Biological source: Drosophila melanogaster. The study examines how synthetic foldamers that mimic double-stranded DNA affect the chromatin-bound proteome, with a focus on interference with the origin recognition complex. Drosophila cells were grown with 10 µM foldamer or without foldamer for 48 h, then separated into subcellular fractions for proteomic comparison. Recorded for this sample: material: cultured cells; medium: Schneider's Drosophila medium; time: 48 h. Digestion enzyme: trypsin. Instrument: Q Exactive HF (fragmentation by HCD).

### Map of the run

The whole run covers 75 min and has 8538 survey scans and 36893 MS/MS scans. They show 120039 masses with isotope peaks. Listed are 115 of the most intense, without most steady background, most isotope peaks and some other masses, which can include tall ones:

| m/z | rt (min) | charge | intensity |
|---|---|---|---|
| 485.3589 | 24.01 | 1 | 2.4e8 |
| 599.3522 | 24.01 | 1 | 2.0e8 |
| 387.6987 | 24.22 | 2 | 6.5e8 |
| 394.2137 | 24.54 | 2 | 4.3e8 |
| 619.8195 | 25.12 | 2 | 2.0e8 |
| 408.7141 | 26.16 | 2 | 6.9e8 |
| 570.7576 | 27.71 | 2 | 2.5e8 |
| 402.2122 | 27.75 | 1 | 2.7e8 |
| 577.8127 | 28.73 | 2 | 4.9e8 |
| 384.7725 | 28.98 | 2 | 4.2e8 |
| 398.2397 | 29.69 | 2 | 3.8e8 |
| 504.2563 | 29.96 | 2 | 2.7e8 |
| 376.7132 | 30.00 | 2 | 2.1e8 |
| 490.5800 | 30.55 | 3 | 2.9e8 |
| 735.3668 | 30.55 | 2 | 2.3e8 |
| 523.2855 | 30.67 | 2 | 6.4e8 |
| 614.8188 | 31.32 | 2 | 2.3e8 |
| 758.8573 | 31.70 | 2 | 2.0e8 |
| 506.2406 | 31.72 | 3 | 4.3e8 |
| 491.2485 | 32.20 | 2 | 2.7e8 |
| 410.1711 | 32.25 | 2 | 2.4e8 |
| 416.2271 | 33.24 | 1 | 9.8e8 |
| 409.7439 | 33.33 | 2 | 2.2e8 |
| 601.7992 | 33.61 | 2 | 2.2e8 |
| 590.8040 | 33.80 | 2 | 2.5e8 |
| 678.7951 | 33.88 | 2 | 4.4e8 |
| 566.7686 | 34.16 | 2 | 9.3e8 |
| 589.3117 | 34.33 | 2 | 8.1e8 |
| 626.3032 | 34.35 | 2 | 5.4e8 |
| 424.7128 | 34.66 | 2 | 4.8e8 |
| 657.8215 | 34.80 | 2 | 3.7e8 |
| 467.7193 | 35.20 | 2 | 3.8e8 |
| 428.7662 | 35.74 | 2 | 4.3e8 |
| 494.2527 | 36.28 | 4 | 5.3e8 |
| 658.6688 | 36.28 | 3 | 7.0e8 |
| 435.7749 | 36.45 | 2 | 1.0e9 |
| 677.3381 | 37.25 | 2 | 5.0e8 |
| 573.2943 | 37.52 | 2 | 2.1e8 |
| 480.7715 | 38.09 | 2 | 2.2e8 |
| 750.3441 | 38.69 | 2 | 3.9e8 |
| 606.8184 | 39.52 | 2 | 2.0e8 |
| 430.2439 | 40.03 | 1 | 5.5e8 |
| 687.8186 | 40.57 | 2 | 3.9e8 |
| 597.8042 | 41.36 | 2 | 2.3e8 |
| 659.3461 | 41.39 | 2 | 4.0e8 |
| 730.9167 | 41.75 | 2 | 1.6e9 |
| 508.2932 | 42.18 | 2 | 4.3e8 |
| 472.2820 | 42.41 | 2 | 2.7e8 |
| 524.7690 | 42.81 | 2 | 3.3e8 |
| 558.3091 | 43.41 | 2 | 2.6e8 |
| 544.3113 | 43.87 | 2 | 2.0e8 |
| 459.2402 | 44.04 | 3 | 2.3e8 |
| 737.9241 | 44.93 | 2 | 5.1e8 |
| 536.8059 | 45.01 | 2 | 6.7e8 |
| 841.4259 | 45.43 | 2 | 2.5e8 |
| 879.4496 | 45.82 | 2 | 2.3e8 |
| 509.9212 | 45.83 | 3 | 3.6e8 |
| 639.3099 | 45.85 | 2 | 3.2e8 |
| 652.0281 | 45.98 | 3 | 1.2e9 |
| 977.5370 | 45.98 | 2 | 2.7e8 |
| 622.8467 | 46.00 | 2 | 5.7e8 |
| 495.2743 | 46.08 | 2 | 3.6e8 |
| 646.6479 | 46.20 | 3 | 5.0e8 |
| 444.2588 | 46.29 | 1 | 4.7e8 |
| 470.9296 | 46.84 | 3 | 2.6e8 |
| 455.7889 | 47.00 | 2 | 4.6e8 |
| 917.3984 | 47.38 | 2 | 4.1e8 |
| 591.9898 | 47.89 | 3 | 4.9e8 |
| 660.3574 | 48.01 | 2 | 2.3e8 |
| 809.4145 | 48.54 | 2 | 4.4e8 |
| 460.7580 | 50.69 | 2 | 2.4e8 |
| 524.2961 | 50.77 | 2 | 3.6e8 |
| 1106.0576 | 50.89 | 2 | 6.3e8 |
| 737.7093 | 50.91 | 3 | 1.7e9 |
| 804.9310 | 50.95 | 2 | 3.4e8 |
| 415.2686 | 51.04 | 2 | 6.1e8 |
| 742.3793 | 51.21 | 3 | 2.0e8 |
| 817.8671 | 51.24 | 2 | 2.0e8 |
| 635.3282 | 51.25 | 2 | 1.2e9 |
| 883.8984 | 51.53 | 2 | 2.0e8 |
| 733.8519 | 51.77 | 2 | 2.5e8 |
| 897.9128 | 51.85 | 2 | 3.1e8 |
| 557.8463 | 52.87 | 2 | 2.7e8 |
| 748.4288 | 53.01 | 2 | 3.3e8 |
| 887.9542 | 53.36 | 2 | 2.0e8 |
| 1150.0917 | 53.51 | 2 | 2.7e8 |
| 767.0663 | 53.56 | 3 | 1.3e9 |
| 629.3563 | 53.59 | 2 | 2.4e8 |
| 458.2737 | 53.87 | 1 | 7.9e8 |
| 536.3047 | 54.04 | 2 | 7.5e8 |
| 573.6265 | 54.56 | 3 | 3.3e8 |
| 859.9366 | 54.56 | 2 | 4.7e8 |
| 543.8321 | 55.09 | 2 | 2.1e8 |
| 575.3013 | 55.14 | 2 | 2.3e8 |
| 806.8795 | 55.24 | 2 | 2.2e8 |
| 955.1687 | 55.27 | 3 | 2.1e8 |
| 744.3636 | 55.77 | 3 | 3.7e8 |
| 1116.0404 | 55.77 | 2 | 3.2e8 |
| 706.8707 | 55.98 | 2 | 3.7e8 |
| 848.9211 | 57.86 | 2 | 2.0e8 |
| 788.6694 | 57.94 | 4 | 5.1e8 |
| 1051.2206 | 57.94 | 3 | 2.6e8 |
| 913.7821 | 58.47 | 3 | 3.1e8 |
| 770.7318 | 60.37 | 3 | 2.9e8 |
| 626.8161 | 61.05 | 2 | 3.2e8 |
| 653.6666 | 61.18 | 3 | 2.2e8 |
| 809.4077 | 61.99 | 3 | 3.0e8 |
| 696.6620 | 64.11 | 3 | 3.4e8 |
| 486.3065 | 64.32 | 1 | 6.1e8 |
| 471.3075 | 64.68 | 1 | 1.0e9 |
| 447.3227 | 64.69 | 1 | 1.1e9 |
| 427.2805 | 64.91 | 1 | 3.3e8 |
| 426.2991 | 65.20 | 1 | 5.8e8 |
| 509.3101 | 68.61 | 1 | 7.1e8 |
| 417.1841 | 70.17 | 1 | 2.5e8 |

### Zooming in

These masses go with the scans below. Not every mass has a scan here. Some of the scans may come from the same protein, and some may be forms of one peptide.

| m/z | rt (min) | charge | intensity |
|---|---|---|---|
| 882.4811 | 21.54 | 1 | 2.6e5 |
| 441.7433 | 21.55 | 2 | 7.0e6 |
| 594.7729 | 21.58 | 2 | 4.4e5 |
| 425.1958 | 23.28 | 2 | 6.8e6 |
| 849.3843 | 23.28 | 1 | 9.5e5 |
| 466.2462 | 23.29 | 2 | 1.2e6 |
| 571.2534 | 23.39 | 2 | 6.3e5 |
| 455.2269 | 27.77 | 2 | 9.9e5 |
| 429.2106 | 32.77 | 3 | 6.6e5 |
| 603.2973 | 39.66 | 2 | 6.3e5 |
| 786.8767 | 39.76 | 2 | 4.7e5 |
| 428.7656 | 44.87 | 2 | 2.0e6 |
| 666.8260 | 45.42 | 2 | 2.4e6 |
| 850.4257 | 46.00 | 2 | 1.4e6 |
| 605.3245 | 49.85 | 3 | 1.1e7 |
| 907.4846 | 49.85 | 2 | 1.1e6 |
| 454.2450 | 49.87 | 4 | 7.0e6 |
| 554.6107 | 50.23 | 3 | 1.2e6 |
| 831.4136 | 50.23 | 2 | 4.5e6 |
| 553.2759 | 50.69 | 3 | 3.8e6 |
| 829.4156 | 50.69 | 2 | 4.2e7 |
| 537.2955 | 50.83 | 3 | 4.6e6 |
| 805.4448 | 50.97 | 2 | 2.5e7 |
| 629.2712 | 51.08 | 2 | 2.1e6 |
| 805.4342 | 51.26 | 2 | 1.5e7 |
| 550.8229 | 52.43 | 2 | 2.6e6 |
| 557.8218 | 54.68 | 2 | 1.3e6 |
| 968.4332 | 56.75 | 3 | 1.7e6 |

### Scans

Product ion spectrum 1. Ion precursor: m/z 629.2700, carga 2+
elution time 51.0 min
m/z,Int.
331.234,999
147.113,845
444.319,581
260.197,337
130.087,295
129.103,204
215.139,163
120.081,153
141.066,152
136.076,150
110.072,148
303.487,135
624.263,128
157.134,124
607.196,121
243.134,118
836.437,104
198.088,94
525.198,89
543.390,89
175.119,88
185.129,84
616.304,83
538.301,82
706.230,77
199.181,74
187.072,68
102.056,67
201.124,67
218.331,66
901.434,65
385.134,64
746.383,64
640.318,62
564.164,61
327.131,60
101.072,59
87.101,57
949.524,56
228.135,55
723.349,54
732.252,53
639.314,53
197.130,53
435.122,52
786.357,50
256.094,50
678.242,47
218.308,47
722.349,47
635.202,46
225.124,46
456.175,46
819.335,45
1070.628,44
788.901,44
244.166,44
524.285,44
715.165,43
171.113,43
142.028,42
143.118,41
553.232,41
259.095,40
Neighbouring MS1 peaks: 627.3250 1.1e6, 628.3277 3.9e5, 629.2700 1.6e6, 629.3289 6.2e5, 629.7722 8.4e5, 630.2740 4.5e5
Potential peptides: no reliable match

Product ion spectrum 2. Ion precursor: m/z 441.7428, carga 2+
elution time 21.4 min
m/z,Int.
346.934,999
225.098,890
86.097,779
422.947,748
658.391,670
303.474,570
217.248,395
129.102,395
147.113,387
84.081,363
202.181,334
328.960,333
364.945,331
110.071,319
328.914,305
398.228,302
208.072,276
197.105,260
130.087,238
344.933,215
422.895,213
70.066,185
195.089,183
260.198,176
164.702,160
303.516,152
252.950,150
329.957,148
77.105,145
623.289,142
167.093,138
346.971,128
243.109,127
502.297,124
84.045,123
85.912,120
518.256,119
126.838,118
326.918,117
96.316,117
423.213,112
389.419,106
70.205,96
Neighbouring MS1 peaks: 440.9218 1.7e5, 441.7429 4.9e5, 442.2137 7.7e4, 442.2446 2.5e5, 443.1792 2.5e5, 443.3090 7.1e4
Potential peptides:
- SHGVNQLK, 99%
Protein: Large ribosomal subunit protein eL15 (RpL15, O17445)
Assignments: imm(Q-NH3) (84.045), imm(K-NH3) (84.081), imm(L/I) (86.097), imm(H) (110.071), y1-H2O (129.102), y1-NH3 (130.087), y1 (147.113), a2 (197.105), b2 (225.098), y2 (260.198), y7^2 (398.228), y4 (502.297), b6 (623.289), y6 (658.391)

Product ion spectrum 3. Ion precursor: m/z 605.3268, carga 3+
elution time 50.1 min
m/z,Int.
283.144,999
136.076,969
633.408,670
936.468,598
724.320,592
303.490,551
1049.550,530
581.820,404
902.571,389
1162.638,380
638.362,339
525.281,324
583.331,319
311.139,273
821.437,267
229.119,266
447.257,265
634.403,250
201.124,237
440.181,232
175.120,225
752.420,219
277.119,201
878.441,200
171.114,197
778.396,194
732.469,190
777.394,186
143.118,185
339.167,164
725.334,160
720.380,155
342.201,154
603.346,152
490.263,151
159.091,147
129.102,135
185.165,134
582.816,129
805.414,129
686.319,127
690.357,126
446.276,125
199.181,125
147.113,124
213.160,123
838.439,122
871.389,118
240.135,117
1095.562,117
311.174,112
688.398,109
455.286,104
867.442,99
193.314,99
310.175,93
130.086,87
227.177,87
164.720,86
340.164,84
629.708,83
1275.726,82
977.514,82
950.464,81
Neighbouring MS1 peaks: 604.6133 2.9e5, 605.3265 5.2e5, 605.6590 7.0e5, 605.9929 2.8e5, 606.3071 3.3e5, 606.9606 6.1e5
Potential peptides:
- YFEVILIDTHHSAIR, 99%
Protein: Large ribosomal subunit protein eL15 (RpL15, O17445)
Assignments: imm(Y) (136.076), y1 (175.120), int(VI-CO) (185.165), int(IL-CO) (199.181), int(EV-CO) (201.124), int(VI) (213.160), int(IL) (227.177), int(EV) (229.119), int(FE) (277.119), a2 (283.144), b2 (311.139), int(EVI) (342.201), b3 (440.181), y4 (446.276), int(EVIL) (455.286), y9^2 (525.281), y10^2 (581.820), y5 (583.331), y11^2 (638.362), y6 (720.380), y13^2 (752.420), y7 (821.437), y8 (936.468), y9 (1049.550), y10 (1162.638), y11 (1275.726)

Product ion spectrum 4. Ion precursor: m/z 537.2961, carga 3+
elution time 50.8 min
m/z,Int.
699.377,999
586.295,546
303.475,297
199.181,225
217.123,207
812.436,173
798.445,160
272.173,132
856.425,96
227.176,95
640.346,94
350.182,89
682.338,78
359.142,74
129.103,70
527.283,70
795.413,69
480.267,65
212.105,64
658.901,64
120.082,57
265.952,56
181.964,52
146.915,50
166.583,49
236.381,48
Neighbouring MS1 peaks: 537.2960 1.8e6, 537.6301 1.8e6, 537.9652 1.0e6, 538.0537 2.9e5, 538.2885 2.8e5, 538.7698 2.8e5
Potential peptides:
- LINPNM(ox)LVLGQEPR, 90%
Protein: 26S proteasome non-ATPase regulatory subunit 14 (Rpn11, Q9V3H2)
Assignments: a2 (199.181), int(NP) (212.105), b2 (227.176), y2 (272.173), int(PNM(ox)) (359.142), y5 (586.295), y6 (699.377), b7-NH3 (795.413), y7 (798.445), b7 (812.436)

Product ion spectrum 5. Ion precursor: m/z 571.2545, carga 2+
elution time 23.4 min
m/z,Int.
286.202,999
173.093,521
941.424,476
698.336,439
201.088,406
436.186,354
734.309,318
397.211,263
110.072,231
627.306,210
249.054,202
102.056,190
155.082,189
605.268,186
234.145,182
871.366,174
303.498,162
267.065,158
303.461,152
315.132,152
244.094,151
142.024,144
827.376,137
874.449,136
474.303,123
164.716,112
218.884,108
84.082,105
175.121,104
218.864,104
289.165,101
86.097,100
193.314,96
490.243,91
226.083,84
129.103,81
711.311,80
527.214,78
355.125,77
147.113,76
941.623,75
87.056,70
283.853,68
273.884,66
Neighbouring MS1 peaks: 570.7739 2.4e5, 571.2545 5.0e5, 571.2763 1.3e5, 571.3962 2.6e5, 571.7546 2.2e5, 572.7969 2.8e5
Potential peptides:
- AENEATEYSK, 99%
Protein: KIF-binding protein (CG14043, Q9VMX1)
Assignments: imm(K-NH3) (84.082), imm(N) (87.056), imm(E) (102.056), y1-H2O (129.103), y1 (147.113), a2 (173.093), b2 (201.088), y2 (234.145), b3 (315.132), y3 (397.211), y9-NH3^2 (527.214), y5 (627.306), y6 (698.336), y7 (827.376), y8 (941.424)

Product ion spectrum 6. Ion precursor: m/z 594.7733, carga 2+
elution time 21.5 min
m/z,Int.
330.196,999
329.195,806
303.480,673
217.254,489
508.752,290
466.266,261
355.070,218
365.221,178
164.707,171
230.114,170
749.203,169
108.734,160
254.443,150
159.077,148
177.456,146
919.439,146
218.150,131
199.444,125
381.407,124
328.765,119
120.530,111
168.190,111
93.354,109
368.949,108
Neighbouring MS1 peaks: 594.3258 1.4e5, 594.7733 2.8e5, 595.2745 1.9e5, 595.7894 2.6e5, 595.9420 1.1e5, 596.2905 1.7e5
Potential peptides: unidentified

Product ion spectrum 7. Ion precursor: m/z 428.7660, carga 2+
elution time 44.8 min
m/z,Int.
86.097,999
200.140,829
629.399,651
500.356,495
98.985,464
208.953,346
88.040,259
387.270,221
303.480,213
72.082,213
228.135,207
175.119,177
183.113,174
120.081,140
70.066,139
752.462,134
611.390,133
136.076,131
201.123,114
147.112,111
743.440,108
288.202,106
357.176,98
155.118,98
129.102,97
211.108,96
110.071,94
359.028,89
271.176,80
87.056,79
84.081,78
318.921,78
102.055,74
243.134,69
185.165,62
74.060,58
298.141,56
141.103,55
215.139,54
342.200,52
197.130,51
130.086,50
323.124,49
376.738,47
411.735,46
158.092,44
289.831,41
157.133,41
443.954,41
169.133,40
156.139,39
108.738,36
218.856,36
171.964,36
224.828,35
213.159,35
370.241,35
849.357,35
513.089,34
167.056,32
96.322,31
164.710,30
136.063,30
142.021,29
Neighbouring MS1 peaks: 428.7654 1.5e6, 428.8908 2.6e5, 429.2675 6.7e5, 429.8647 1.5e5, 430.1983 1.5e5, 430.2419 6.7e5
Potential peptides:
- NLEIVLR, 90%
Protein: KIF-binding protein (CG14043, Q9VMX1)
Assignments: imm(V) (72.082), imm(L/I) (86.097), a1 (87.056), imm(E) (102.055), y1-NH3 (158.092), y1 (175.119), int(IV-CO) (185.165), a2 (200.140), b2-NH3 (211.108), int(IV) (213.159), int(LE-CO) (215.139), b2 (228.135), int(LE) (243.134), y2-NH3 (271.176), y2 (288.202), int(EIV) (342.200), b3 (357.176), y3-NH3 (370.241), y3 (387.270), y4 (500.356), y5-H2O (611.390), y5 (629.399)

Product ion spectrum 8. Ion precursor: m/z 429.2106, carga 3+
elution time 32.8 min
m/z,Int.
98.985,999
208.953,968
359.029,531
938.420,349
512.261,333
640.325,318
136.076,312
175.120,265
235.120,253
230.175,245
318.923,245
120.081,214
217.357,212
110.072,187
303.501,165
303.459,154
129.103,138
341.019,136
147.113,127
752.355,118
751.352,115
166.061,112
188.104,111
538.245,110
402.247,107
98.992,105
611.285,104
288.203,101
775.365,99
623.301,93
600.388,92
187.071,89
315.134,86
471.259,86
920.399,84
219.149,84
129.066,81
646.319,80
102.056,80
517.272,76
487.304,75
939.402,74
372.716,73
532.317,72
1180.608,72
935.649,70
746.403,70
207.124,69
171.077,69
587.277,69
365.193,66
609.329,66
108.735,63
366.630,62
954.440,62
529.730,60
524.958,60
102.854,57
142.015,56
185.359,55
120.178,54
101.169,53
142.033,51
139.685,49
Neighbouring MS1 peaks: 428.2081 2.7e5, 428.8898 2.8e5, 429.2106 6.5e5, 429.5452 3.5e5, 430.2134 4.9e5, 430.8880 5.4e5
Potential peptides:
- LPHYEEDNLR, 99%
Protein: Glutathione S transferase E2 (GstE2, Q7JYZ9)
Assignments: imm(E) (102.056), imm(H) (110.072), imm(Y) (136.076), y1 (175.120), y2 (288.203), y3 (402.247), y4 (517.272), y8-NH3^2 (529.730), y8^2 (538.245), y5 (646.319), b6-H2O (751.352), y6 (775.365), y7-H2O (920.399), y7 (938.420)

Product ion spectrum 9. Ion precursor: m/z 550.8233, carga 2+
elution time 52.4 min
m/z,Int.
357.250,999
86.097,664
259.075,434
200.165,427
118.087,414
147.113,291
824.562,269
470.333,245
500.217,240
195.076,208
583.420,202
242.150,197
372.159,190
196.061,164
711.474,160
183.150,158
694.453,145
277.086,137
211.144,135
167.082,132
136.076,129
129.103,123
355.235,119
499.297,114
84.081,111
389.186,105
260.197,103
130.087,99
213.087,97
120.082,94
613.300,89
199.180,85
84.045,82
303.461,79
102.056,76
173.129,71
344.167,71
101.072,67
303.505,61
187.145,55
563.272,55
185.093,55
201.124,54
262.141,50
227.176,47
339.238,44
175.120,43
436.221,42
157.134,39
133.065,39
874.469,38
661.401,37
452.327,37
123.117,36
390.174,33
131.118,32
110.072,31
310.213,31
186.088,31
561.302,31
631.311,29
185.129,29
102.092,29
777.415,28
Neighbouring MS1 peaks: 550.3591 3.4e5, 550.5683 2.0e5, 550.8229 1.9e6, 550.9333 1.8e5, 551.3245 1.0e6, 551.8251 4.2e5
Potential peptides:
- EM(ox)LQLLPLK, 99%
Protein: KIF-binding protein (CG14043, Q9VMX1)
Assignments: imm(E-H2O) (84.045), imm(K-NH3) (84.081), imm(L/I) (86.097), imm(Q) (101.072), a1 (102.056), y1-H2O (129.103), y1-NH3 (130.087), y1 (147.113), int(LP-CO) (183.150), int(LL-CO) (199.180), int(LP) (211.144), b2-CH4SO (213.087), int(LL) (227.176), int(LQ) (242.150), b2-H2O (259.075), y2 (260.197), b2 (277.086), y3-H2O (339.238), int(LQL) (355.235), y3 (357.250), b3-H2O (372.159), int(M(ox)LQ) (389.186), b3 (390.174), y4-H2O (452.327), y4 (470.333), b4-H2O (500.217), y5 (583.420), b5-H2O (613.300), b5 (631.311), y6-NH3 (694.453), y6 (711.474), y7 (824.562)

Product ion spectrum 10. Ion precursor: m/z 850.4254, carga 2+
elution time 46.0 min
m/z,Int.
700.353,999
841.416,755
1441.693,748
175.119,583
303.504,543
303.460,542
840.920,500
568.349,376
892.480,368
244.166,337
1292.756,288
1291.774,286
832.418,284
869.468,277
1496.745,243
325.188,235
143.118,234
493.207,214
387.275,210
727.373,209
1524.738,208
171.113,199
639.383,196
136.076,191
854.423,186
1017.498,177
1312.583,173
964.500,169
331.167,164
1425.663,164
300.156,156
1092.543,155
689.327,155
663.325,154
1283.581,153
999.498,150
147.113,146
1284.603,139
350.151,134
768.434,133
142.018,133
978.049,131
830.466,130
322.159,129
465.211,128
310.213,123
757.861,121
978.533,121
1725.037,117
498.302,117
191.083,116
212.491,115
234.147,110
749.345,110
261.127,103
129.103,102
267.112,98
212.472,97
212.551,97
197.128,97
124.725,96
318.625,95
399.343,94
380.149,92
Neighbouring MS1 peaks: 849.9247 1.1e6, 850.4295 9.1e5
Potential peptides: no confident match

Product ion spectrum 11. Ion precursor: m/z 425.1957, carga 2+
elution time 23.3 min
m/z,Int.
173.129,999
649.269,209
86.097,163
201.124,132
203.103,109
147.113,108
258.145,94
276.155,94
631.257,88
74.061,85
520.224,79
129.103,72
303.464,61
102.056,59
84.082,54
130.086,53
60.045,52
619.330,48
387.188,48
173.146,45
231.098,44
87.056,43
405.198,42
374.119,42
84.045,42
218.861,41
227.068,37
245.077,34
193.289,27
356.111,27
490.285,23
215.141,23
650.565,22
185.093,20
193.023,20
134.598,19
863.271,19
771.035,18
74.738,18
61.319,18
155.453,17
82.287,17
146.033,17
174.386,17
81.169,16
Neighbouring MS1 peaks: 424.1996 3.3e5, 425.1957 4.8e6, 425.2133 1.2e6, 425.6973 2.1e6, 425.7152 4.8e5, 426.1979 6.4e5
Potential peptides:
- SLEDEEK, 99%
Protein: 26S proteasome non-ATPase regulatory subunit 14 (Rpn11, Q9V3H2)
Assignments: a1 (60.045), imm(E-H2O) (84.045), imm(K-NH3) (84.082), imm(L/I) (86.097), imm(E) (102.056), y1-H2O (129.103), y1-NH3 (130.086), y1 (147.113), a2 (173.129), b2 (201.124), int(ED-H2O) (227.068), int(ED) (245.077), y2-H2O (258.145), y2 (276.155), int(EDE-H2O) (356.111), int(EDE) (374.119), y3-H2O (387.188), y3 (405.198), y4 (520.224), y5-H2O (631.257), y5 (649.269)

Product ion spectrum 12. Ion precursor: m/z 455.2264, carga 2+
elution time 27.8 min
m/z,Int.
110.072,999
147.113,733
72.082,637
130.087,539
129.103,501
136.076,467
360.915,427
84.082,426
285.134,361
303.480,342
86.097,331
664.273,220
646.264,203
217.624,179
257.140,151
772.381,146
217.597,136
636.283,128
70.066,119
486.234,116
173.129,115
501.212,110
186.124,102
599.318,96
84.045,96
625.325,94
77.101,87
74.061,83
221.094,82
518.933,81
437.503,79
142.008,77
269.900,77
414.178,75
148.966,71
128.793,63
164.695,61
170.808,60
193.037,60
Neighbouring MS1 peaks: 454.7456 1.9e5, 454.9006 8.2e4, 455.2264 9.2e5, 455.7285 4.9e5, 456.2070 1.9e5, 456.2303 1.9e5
Potential peptides:
- HFESYVK, 99%
Protein: KIF-binding protein (CG14043, Q9VMX1)
Assignments: imm(V) (72.082), imm(E-H2O) (84.045), imm(K-NH3) (84.082), imm(H) (110.072), y1-H2O (129.103), y1-NH3 (130.087), imm(Y) (136.076), y1 (147.113), a2 (257.140), b2 (285.134), b3 (414.178), b4 (501.212), y5 (625.325), a5 (636.283), b5-H2O (646.264), b5 (664.273), y6 (772.381)

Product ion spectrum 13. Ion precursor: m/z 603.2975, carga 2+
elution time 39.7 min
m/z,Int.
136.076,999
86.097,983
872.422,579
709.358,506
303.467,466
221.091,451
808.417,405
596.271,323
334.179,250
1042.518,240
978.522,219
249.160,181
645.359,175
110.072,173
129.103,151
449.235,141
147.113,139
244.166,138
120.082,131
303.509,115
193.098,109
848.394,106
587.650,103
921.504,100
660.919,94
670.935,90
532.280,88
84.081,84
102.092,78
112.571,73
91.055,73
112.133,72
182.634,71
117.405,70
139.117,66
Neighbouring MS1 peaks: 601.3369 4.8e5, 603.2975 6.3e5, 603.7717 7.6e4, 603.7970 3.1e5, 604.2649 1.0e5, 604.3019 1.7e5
Potential peptides:
- YGLYLM(ox)NTSK, 99%
Protein: KIF-binding protein (CG14043, Q9VMX1)
Assignments: imm(K-NH3) (84.081), imm(L/I) (86.097), y1-H2O (129.103), imm(Y) (136.076), y1 (147.113), a2 (193.098), b2 (221.091), b3 (334.179), y4 (449.235), y5 (596.271), y6-CH4SO (645.359), y6 (709.358), y7-CH4SO (808.417), y7 (872.422), y8-CH4SO (921.504), y9-CH4SO (978.522), y9 (1042.518)

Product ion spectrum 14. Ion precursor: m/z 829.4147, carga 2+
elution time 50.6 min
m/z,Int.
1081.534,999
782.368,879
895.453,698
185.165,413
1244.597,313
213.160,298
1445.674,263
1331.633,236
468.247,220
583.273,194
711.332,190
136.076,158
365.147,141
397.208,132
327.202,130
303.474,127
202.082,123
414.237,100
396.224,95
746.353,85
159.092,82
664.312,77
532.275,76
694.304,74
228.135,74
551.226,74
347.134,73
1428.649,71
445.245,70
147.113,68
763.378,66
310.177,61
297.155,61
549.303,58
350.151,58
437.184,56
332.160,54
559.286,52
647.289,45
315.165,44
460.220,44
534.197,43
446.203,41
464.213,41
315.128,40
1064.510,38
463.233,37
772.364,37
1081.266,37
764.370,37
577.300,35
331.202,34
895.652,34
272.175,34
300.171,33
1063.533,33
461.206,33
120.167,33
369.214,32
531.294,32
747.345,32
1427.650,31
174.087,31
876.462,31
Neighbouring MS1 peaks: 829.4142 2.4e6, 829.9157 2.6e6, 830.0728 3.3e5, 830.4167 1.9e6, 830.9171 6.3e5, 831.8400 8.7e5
Potential peptides:
- VLNSYWIAQDASYK, 99%
Protein: Large ribosomal subunit protein eL15 (RpL15, O17445)
Assignments: imm(Y) (136.076), y1 (147.113), imm(W) (159.092), int(NS-CO) (174.087), a2 (185.165), int(NS) (202.082), b2 (213.160), int(LN) (228.135), int(WI-CO) (272.175), int(LNS-H2O) (297.155), int(WI) (300.171), y2 (310.177), int(AQD) (315.128), int(LNS) (315.165), b3 (327.202), int(NSY-H2O) (347.134), int(YW) (350.151), int(NSY) (365.147), b4-H2O (396.224), y3 (397.208), b4 (414.237), int(SYW) (437.184), int(YWI) (463.233), y4 (468.247), a5 (549.303), int(NSYW) (551.226), b5-H2O (559.286), b5 (577.300), y5 (583.273), y6-NH3 (694.304), y6 (711.332), b6-NH3 (746.353), b6 (763.378), y7 (782.368), b7 (876.462), y8 (895.453), y9-NH3 (1064.510), y9 (1081.534), y10 (1244.597), y11 (1331.633), y12-H2O (1427.650), y12-NH3 (1428.649), y12 (1445.674)

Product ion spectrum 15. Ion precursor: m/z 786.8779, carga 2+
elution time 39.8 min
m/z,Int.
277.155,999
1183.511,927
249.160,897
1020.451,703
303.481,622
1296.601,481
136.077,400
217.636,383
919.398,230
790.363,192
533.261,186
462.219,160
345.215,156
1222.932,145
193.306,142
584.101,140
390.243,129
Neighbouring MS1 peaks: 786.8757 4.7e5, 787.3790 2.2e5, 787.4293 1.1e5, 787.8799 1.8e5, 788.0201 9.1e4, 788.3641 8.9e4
Potential peptides:
- IYIYTEEQAEGEK, 99%
Protein: KIF-binding protein (CG14043, Q9VMX1)
Assignments: imm(Y) (136.077), a2 (249.160), b2 (277.155), b3 (390.243), y4 (462.219), y5 (533.261), y7 (790.363), y8 (919.398), y9 (1020.451), y10 (1183.511), y11 (1296.601)

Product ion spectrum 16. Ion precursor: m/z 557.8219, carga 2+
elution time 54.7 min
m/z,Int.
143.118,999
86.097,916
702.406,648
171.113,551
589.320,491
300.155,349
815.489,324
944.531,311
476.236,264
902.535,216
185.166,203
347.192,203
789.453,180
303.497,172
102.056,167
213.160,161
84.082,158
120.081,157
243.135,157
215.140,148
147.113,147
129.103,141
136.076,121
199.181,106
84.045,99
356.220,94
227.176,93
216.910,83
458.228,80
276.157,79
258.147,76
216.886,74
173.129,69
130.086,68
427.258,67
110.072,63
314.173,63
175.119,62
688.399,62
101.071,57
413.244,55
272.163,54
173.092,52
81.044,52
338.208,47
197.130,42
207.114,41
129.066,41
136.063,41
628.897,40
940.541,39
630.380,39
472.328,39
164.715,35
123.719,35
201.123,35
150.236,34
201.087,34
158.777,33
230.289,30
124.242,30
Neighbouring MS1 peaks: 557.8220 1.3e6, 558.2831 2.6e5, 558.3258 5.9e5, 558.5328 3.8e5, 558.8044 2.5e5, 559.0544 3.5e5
Potential peptides:
- GLEILLEAEK, 99%
Protein: KIF-binding protein (CG14043, Q9VMX1)
Assignments: imm(E-H2O) (84.045), imm(K-NH3) (84.082), imm(L/I) (86.097), imm(E) (102.056), y1-H2O (129.103), y1-NH3 (130.086), a2 (143.118), y1 (147.113), b2 (171.113), int(EA-CO) (173.092), int(IL-CO) (199.181), int(EA) (201.087), int(LE-CO) (215.140), int(IL) (227.176), int(LE) (243.135), y2-H2O (258.147), a3 (272.163), y2 (276.157), b3 (300.155), int(LEA) (314.173), int(LEI-H2O) (338.208), y3 (347.192), int(LEI) (356.220), b4 (413.244), int(LLEA) (427.258), y4-H2O (458.228), y4 (476.236), y5 (589.320), y6 (702.406), y7 (815.489), y8 (944.531)

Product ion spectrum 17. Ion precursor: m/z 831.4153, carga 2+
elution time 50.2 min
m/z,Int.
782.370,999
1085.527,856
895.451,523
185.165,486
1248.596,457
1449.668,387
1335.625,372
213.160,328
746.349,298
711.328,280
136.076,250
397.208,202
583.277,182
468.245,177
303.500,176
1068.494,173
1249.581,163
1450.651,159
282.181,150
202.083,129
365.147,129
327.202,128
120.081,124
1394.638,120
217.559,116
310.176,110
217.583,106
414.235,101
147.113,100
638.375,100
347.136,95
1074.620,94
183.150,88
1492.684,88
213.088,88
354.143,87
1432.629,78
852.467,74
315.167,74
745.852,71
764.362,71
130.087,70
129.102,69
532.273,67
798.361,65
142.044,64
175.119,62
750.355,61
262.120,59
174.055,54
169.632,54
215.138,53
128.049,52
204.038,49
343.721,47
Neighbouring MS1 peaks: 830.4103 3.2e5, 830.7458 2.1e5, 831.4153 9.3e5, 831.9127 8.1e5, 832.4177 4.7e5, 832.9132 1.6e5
Compared with scan 14, this peptide measures about 4.00 Da heavier. The peaks in common include that scan's y1, y2, y3, y4, y5, y6, y7 and y8. Shifted by that mass: that scan's y9 to 1085.527, y10 to 1248.596, y11 to 1335.625, y12 to 1449.668.
Potential peptides:
- VLNSYW(kyn)IAQDASYK, 90%
Protein: Large ribosomal subunit protein eL15 (RpL15, O17445)
Assignments: y1-H2O (129.102), y1-NH3 (130.087), imm(Y) (136.076), y1 (147.113), a2 (185.165), int(NS) (202.083), b2 (213.160), y2 (310.176), int(LNS) (315.167), b3 (327.202), int(NSY-H2O) (347.136), int(YW(kyn)) (354.143), int(NSY) (365.147), y3 (397.208), b4 (414.235), y4 (468.245), y5 (583.277), y6 (711.328), b6-NH3 (750.355), y7-H2O (764.362), y7 (782.370), y8 (895.451), y9-NH3 (1068.494), y9 (1085.527), y10 (1248.596), y11 (1335.625), y12-NH3 (1432.629), y12 (1449.668)

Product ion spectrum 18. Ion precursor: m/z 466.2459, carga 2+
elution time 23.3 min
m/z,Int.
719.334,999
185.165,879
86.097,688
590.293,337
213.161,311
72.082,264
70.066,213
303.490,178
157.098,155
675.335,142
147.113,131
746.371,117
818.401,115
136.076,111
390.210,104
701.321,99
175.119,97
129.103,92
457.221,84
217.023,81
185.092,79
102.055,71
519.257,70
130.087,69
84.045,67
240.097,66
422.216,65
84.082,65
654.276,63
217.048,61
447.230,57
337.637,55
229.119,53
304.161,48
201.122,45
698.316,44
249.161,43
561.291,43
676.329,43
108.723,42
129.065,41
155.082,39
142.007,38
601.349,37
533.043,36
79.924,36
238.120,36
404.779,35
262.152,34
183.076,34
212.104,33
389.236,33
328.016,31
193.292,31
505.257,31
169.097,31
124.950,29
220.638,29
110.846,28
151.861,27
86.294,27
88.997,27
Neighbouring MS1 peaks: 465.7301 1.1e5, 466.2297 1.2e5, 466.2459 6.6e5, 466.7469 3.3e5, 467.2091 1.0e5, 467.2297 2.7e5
Potential peptides:
- LVEAEQSR, 99%
Protein: KIF-binding protein (CG14043, Q9VMX1)
Assignments: imm(V) (72.082), imm(E-H2O) (84.045), imm(L/I) (86.097), imm(E) (102.055), y1 (175.119), a2 (185.165), int(VE-CO) (201.122), b2 (213.161), int(VE) (229.119), y2 (262.152), y3 (390.210), y4 (519.257), y5 (590.293), y6-H2O (701.321), y6 (719.334), y7 (818.401)

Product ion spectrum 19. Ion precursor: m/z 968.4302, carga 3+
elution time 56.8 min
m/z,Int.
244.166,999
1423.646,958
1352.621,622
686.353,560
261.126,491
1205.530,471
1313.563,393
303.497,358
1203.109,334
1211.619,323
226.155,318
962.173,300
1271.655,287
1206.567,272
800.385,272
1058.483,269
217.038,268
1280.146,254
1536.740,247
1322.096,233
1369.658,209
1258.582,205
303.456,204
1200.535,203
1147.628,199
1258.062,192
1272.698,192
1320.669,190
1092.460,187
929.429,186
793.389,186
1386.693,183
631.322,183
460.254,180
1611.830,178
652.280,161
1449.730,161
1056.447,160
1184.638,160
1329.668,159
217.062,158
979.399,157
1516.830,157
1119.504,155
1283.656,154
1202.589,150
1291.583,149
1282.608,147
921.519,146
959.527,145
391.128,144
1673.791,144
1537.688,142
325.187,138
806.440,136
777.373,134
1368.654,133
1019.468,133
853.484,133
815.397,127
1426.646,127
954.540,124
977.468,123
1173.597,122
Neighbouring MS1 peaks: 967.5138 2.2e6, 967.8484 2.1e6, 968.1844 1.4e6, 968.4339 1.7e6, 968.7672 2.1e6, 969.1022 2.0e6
Potential peptides:
- IM(ox)QDYAEAYEHIAFFEENPENQAK, 99%
Protein: KIF-binding protein (CG14043, Q9VMX1)
Assignments: b2 (261.126), b3-CH4SO (325.187), int(M(ox)QD) (391.128), y4 (460.254), y6 (686.353), y7 (800.385), y8 (929.429), y9 (1058.483), y20^2 (1200.535), y10 (1205.530), y21^2 (1258.062), y22-NH3^2 (1313.563), y22^2 (1322.096), y11 (1352.621), y12 (1423.646), y13 (1536.740), y14 (1673.791)

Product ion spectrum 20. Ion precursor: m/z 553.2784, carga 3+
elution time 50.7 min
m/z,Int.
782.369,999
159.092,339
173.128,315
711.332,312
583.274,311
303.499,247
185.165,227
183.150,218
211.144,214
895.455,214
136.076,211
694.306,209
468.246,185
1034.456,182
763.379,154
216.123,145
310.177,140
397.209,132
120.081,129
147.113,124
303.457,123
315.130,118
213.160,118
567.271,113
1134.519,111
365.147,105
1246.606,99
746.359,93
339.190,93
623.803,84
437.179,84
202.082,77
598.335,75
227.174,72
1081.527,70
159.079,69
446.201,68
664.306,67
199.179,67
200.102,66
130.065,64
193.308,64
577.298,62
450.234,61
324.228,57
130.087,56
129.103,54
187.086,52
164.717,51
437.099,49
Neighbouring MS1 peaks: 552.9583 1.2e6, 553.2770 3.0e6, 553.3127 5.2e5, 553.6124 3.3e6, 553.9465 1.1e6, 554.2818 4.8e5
The same neutral mass as scan 14, in a different charge state and at about the same time. The peaks in common include that scan's y2, y3, y4, y5, y6, y7, y8 and y9.
Potential peptides:
- VLNSYWIAQDASYK, 99%
Protein: Large ribosomal subunit protein eL15 (RpL15, O17445)
Assignments: y1-H2O (129.103), y1-NH3 (130.087), imm(Y) (136.076), y1 (147.113), imm(W) (159.092), a2 (185.165), int(AQ) (200.102), int(NS) (202.082), b2 (213.160), y2 (310.177), int(AQD) (315.130), int(NSY) (365.147), y3 (397.209), y4-H2O (450.234), y4 (468.246), b5 (577.298), y5 (583.274), y6-NH3 (694.306), y6 (711.332), b6-NH3 (746.359), b6 (763.379), y7 (782.369), y8 (895.455), y9 (1081.527)

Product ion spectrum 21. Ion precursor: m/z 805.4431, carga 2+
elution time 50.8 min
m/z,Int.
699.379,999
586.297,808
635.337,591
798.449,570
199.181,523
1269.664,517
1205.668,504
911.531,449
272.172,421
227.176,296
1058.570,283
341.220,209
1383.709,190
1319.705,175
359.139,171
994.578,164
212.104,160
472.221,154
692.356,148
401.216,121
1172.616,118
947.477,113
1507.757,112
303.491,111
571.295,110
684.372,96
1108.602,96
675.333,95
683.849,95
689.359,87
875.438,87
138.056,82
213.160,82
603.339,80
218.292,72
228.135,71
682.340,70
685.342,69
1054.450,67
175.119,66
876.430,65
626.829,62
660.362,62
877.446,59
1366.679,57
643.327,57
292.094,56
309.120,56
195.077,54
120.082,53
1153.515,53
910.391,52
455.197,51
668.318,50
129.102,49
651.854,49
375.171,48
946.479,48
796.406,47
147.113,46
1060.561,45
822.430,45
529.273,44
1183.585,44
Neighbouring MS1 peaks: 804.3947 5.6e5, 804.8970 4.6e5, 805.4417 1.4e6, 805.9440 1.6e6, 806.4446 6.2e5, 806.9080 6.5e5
The same neutral mass as scan 4, at another charge and at about the same time. Shared peaks include scan 4's b2, y2, y5, y6 and y7.
Potential peptides:
- LINPNM(ox)LVLGQEPR, 99%
Protein: 26S proteasome non-ATPase regulatory subunit 14 (Rpn11, Q9V3H2)
Assignments: y1 (175.119), a2 (199.181), int(NP) (212.104), int(LV) (213.160), b2 (227.176), int(IN) (228.135), y2 (272.172), b3 (341.220), int(PNM(ox)) (359.139), int(NM(ox)L) (375.171), y3 (401.216), int(PNM(ox)L) (472.221), y4 (529.273), int(PNM(ox)LV) (571.295), y5 (586.297), y11-CH4SO^2 (603.339), y11-NH3^2 (626.829), y11^2 (635.337), y12-CH4SO^2 (660.362), y12-NH3^2 (683.849), int(PNM(ox)LVL) (684.372), y12^2 (692.356), y6 (699.379), y7 (798.449), y8 (911.531), y9 (1058.570), y10 (1172.616), y11-CH4SO (1205.668), y11 (1269.664), y12-CH4SO (1319.705), y12-NH3 (1366.679), y12 (1383.709)

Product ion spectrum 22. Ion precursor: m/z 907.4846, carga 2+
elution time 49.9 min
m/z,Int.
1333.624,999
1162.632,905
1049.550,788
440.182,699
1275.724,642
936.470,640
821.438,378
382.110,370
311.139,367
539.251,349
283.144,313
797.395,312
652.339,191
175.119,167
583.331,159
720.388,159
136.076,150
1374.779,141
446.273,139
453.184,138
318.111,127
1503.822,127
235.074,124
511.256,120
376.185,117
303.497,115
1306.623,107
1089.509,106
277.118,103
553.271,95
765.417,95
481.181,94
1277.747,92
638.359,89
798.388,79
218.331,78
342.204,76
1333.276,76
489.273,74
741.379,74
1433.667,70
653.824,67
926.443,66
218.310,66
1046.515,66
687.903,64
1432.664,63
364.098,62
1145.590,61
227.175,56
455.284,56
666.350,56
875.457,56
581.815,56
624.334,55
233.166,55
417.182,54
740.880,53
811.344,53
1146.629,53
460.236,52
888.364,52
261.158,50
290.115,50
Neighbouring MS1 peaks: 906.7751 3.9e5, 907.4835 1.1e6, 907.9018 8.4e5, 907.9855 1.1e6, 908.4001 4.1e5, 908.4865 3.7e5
The same neutral mass as scan 3, in a different charge state and at about the same time. Shared peaks include scan 3's y6, y7, y8, y9, y10, y10^2, y11 and y11^2.
Potential peptides:
- YFEVILIDTHHSAIR, 99%
Protein: Large ribosomal subunit protein eL15 (RpL15, O17445)
Assignments: imm(Y) (136.076), y1 (175.119), int(IL) (227.175), int(FE) (277.118), a2 (283.144), b2 (311.139), int(EVI) (342.204), int(FEV) (376.185), b3 (440.182), y4 (446.273), int(EVIL) (455.284), int(FEVI) (489.273), a4 (511.256), b4 (539.251), y10^2 (581.815), y5 (583.331), y11^2 (638.359), b5 (652.339), y12^2 (687.903), y6 (720.388), b6 (765.417), y7 (821.438), y8 (936.470), y9 (1049.550), y10-NH3 (1145.590), y10 (1162.632), y11 (1275.724), y12 (1374.779), y13 (1503.822)

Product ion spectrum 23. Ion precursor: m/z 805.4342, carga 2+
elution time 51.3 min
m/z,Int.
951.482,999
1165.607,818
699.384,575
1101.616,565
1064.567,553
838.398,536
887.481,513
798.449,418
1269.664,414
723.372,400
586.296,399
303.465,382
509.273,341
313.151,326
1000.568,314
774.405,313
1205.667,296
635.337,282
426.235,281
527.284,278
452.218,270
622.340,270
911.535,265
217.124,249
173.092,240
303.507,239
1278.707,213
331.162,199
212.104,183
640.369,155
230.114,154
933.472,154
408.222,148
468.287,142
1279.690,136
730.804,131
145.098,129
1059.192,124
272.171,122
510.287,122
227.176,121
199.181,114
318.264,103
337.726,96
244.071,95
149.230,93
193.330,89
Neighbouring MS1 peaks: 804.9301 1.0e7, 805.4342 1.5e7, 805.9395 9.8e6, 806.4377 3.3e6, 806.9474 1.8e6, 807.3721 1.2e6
Same neutral mass as scan 4, at another charge and at about the same time. The peaks in common include that scan's b2, y2, y5, y6 and y7.
Potential peptides:
- LINPNM(ox)LVLGQEPR, 90%
Protein: 26S proteasome non-ATPase regulatory subunit 14 (Rpn11, Q9V3H2)
Assignments: a2 (199.181), b2 (227.176), y2 (272.171), y5 (586.296), y11^2 (635.337), y6 (699.384), y7 (798.449), y8 (911.535), y11-CH4SO (1205.667), y11 (1269.664)
Likely co-fragmented peptide: TAGTLTIIDTGIGM(ox)TK, 2+, precursor 804.93. Ions: b2 (173.092), b3 (230.114), b4 (331.162), y4 (452.218), y7 (723.372), y8 (838.398), y9 (951.482), y10 (1064.567), y12 (1278.707)

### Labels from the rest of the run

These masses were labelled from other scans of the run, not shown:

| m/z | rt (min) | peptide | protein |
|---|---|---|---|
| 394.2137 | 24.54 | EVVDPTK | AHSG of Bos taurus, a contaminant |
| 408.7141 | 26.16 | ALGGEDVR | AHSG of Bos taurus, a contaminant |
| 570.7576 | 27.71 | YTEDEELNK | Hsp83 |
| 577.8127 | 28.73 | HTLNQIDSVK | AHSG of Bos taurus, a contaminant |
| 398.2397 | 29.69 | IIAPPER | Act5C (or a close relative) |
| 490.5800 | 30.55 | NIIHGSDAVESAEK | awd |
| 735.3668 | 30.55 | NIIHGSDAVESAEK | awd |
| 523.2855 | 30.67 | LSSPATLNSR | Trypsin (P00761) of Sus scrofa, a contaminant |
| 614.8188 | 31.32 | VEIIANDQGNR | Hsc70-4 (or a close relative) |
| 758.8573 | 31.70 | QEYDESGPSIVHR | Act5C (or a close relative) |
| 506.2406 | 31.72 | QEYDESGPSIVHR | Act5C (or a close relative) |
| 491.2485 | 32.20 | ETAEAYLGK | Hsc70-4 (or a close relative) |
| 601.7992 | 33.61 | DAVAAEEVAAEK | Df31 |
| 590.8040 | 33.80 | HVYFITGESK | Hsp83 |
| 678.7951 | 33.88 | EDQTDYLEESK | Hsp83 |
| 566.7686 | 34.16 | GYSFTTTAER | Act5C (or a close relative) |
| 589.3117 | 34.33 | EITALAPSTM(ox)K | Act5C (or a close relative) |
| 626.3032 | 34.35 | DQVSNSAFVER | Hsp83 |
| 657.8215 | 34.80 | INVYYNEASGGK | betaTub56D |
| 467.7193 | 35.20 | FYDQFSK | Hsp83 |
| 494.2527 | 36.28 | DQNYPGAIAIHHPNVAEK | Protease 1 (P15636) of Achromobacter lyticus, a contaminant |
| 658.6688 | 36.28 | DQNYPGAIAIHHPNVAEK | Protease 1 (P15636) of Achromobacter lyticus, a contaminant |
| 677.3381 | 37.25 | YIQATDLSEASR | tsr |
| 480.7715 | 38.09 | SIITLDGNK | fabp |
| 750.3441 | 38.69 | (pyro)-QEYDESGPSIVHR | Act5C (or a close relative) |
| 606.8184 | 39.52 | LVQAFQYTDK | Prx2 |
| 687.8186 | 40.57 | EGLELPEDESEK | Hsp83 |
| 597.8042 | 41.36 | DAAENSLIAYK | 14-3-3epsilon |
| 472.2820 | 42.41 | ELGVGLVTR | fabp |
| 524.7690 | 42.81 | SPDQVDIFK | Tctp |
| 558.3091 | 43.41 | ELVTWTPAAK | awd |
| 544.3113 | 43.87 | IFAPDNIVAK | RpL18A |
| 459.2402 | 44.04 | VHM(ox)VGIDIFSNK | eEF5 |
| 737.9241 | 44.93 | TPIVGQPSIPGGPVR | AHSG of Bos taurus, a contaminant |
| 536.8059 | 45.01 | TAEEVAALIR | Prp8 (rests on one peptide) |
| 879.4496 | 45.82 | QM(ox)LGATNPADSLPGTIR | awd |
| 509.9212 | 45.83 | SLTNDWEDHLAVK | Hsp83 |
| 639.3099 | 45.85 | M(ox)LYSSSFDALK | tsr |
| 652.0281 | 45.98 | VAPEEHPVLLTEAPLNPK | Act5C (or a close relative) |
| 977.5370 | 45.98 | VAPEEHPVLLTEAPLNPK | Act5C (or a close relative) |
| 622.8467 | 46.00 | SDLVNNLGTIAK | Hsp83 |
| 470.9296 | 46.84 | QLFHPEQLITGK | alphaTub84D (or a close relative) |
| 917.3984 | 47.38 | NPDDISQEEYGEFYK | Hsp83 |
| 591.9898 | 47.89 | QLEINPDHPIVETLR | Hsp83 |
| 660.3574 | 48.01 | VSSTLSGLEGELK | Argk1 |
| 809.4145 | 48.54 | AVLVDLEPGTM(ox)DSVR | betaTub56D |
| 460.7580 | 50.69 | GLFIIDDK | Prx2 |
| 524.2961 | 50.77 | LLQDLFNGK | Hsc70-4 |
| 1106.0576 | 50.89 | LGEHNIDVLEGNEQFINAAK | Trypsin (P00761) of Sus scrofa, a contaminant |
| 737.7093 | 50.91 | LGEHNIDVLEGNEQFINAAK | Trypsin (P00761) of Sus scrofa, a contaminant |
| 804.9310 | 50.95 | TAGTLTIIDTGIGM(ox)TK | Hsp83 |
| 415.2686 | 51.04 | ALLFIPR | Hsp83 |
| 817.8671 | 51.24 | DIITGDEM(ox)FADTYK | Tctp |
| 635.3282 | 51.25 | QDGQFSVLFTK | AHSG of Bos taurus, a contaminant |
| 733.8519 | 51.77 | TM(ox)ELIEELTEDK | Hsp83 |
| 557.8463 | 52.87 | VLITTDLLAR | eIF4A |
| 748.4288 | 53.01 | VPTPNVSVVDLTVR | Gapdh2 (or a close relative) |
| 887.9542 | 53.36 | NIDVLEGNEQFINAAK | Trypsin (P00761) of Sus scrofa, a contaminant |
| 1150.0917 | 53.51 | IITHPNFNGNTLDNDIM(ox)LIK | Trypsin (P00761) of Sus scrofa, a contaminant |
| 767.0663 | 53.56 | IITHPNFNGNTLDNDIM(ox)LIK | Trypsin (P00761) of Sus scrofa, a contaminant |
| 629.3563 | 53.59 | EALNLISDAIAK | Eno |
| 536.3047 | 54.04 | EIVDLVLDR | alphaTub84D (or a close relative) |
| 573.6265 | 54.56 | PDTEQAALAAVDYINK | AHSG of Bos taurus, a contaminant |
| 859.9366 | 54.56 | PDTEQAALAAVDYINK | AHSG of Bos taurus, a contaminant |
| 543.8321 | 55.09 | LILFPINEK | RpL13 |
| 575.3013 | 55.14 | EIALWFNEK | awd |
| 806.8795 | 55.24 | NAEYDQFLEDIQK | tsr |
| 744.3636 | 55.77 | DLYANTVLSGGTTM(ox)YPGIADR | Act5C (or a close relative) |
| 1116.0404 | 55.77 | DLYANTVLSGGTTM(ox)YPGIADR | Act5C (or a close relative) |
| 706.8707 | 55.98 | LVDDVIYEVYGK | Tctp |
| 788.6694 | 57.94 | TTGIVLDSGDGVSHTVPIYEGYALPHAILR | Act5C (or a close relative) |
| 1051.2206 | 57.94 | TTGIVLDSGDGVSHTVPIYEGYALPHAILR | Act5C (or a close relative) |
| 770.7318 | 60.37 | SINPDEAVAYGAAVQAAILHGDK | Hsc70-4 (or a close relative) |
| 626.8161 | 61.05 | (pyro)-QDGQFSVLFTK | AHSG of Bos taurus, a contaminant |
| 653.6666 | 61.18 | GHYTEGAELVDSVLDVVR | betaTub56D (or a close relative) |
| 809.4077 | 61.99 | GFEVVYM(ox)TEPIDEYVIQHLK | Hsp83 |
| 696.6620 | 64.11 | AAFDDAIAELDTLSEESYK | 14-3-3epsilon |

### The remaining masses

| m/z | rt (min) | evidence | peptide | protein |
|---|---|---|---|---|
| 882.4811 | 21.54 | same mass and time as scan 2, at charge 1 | SHGVNQLK | RpL15 |
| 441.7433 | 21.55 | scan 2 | SHGVNQLK | RpL15 |
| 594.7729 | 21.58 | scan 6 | unlabelled | - |
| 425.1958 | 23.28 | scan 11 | SLEDEEK | Rpn11 |
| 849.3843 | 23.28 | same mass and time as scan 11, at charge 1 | SLEDEEK | Rpn11 |
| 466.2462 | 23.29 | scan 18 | LVEAEQSR | CG14043 |
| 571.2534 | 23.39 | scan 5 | AENEATEYSK | CG14043 |
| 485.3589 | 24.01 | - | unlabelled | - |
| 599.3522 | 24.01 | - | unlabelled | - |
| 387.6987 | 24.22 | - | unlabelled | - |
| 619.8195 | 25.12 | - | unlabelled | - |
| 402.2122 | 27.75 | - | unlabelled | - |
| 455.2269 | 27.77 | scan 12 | HFESYVK | CG14043 |
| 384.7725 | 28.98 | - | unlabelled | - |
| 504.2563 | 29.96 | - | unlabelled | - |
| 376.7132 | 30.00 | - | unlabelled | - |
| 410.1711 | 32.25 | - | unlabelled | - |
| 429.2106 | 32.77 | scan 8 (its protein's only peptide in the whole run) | LPHYEEDNLR | GstE2 (rests on one peptide) |
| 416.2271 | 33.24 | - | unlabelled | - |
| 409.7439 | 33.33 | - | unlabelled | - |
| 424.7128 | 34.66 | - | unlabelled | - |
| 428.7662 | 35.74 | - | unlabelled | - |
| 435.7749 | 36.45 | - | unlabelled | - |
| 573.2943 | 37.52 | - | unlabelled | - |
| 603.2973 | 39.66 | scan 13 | YGLYLM(ox)NTSK | CG14043 |
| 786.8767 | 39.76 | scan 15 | IYIYTEEQAEGEK | CG14043 |
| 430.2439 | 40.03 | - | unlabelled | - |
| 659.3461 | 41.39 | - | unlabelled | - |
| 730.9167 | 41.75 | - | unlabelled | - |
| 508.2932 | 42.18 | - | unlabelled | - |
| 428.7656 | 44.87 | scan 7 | NLEIVLR | CG14043 |
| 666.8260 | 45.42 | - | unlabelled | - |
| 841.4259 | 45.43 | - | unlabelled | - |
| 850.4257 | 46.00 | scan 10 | unlabelled | - |
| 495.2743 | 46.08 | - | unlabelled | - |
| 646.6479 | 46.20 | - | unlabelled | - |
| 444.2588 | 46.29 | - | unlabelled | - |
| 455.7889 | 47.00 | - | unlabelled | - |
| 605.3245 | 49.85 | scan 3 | YFEVILIDTHHSAIR | RpL15 |
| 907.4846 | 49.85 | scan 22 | YFEVILIDTHHSAIR | RpL15 |
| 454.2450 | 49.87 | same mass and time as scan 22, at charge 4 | YFEVILIDTHHSAIR | RpL15 |
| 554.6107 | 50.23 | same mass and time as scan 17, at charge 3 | VLNSYW(kyn)IAQDASYK | RpL15 |
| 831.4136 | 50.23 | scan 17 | VLNSYW(kyn)IAQDASYK | RpL15 |
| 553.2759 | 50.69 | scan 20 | VLNSYWIAQDASYK | RpL15 |
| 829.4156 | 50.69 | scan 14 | VLNSYWIAQDASYK | RpL15 |
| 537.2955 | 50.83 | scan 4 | LINPNM(ox)LVLGQEPR | Rpn11 |
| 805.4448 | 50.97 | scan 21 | LINPNM(ox)LVLGQEPR | Rpn11 |
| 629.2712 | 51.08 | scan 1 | unlabelled | - |
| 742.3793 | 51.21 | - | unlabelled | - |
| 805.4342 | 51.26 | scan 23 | LINPNM(ox)LVLGQEPR | Rpn11 |
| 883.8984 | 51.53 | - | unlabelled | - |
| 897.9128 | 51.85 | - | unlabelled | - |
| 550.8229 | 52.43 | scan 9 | EM(ox)LQLLPLK | CG14043 |
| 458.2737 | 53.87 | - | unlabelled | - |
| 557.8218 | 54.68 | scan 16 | GLEILLEAEK | CG14043 |
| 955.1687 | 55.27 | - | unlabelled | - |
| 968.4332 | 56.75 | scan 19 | IM(ox)QDYAEAYEHIAFFEENPENQAK | CG14043 |
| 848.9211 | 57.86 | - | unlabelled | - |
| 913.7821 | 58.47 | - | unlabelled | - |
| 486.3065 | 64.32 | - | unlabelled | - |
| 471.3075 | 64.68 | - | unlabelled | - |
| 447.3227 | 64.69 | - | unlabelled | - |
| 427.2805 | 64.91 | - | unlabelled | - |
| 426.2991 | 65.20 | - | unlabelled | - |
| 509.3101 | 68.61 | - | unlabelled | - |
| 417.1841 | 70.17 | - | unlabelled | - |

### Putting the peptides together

- Scans 2, 3, 14, 17, 20 and 22: 3 peptides of Large ribosomal subunit protein eL15 (RpL15, O17445). These scans cover residues 86-93 and 115-143 of its 204 residues.
- Scans 4, 11, 21 and 23: 2 peptides of 26S proteasome non-ATPase regulatory subunit 14 (Rpn11, Q9V3H2). These scans cover residues 160-173 and 256-262 of its 308 residues.
- Scans 5, 7, 9, 12, 13, 15, 16, 18 and 19: 9 peptides of KIF-binding protein (CG14043, Q9VMX1). These scans cover residues 87-99, 141-150, 301-310, 324-330, 334-341, 385-418, 489-495 and 577-585 of its 600 residues.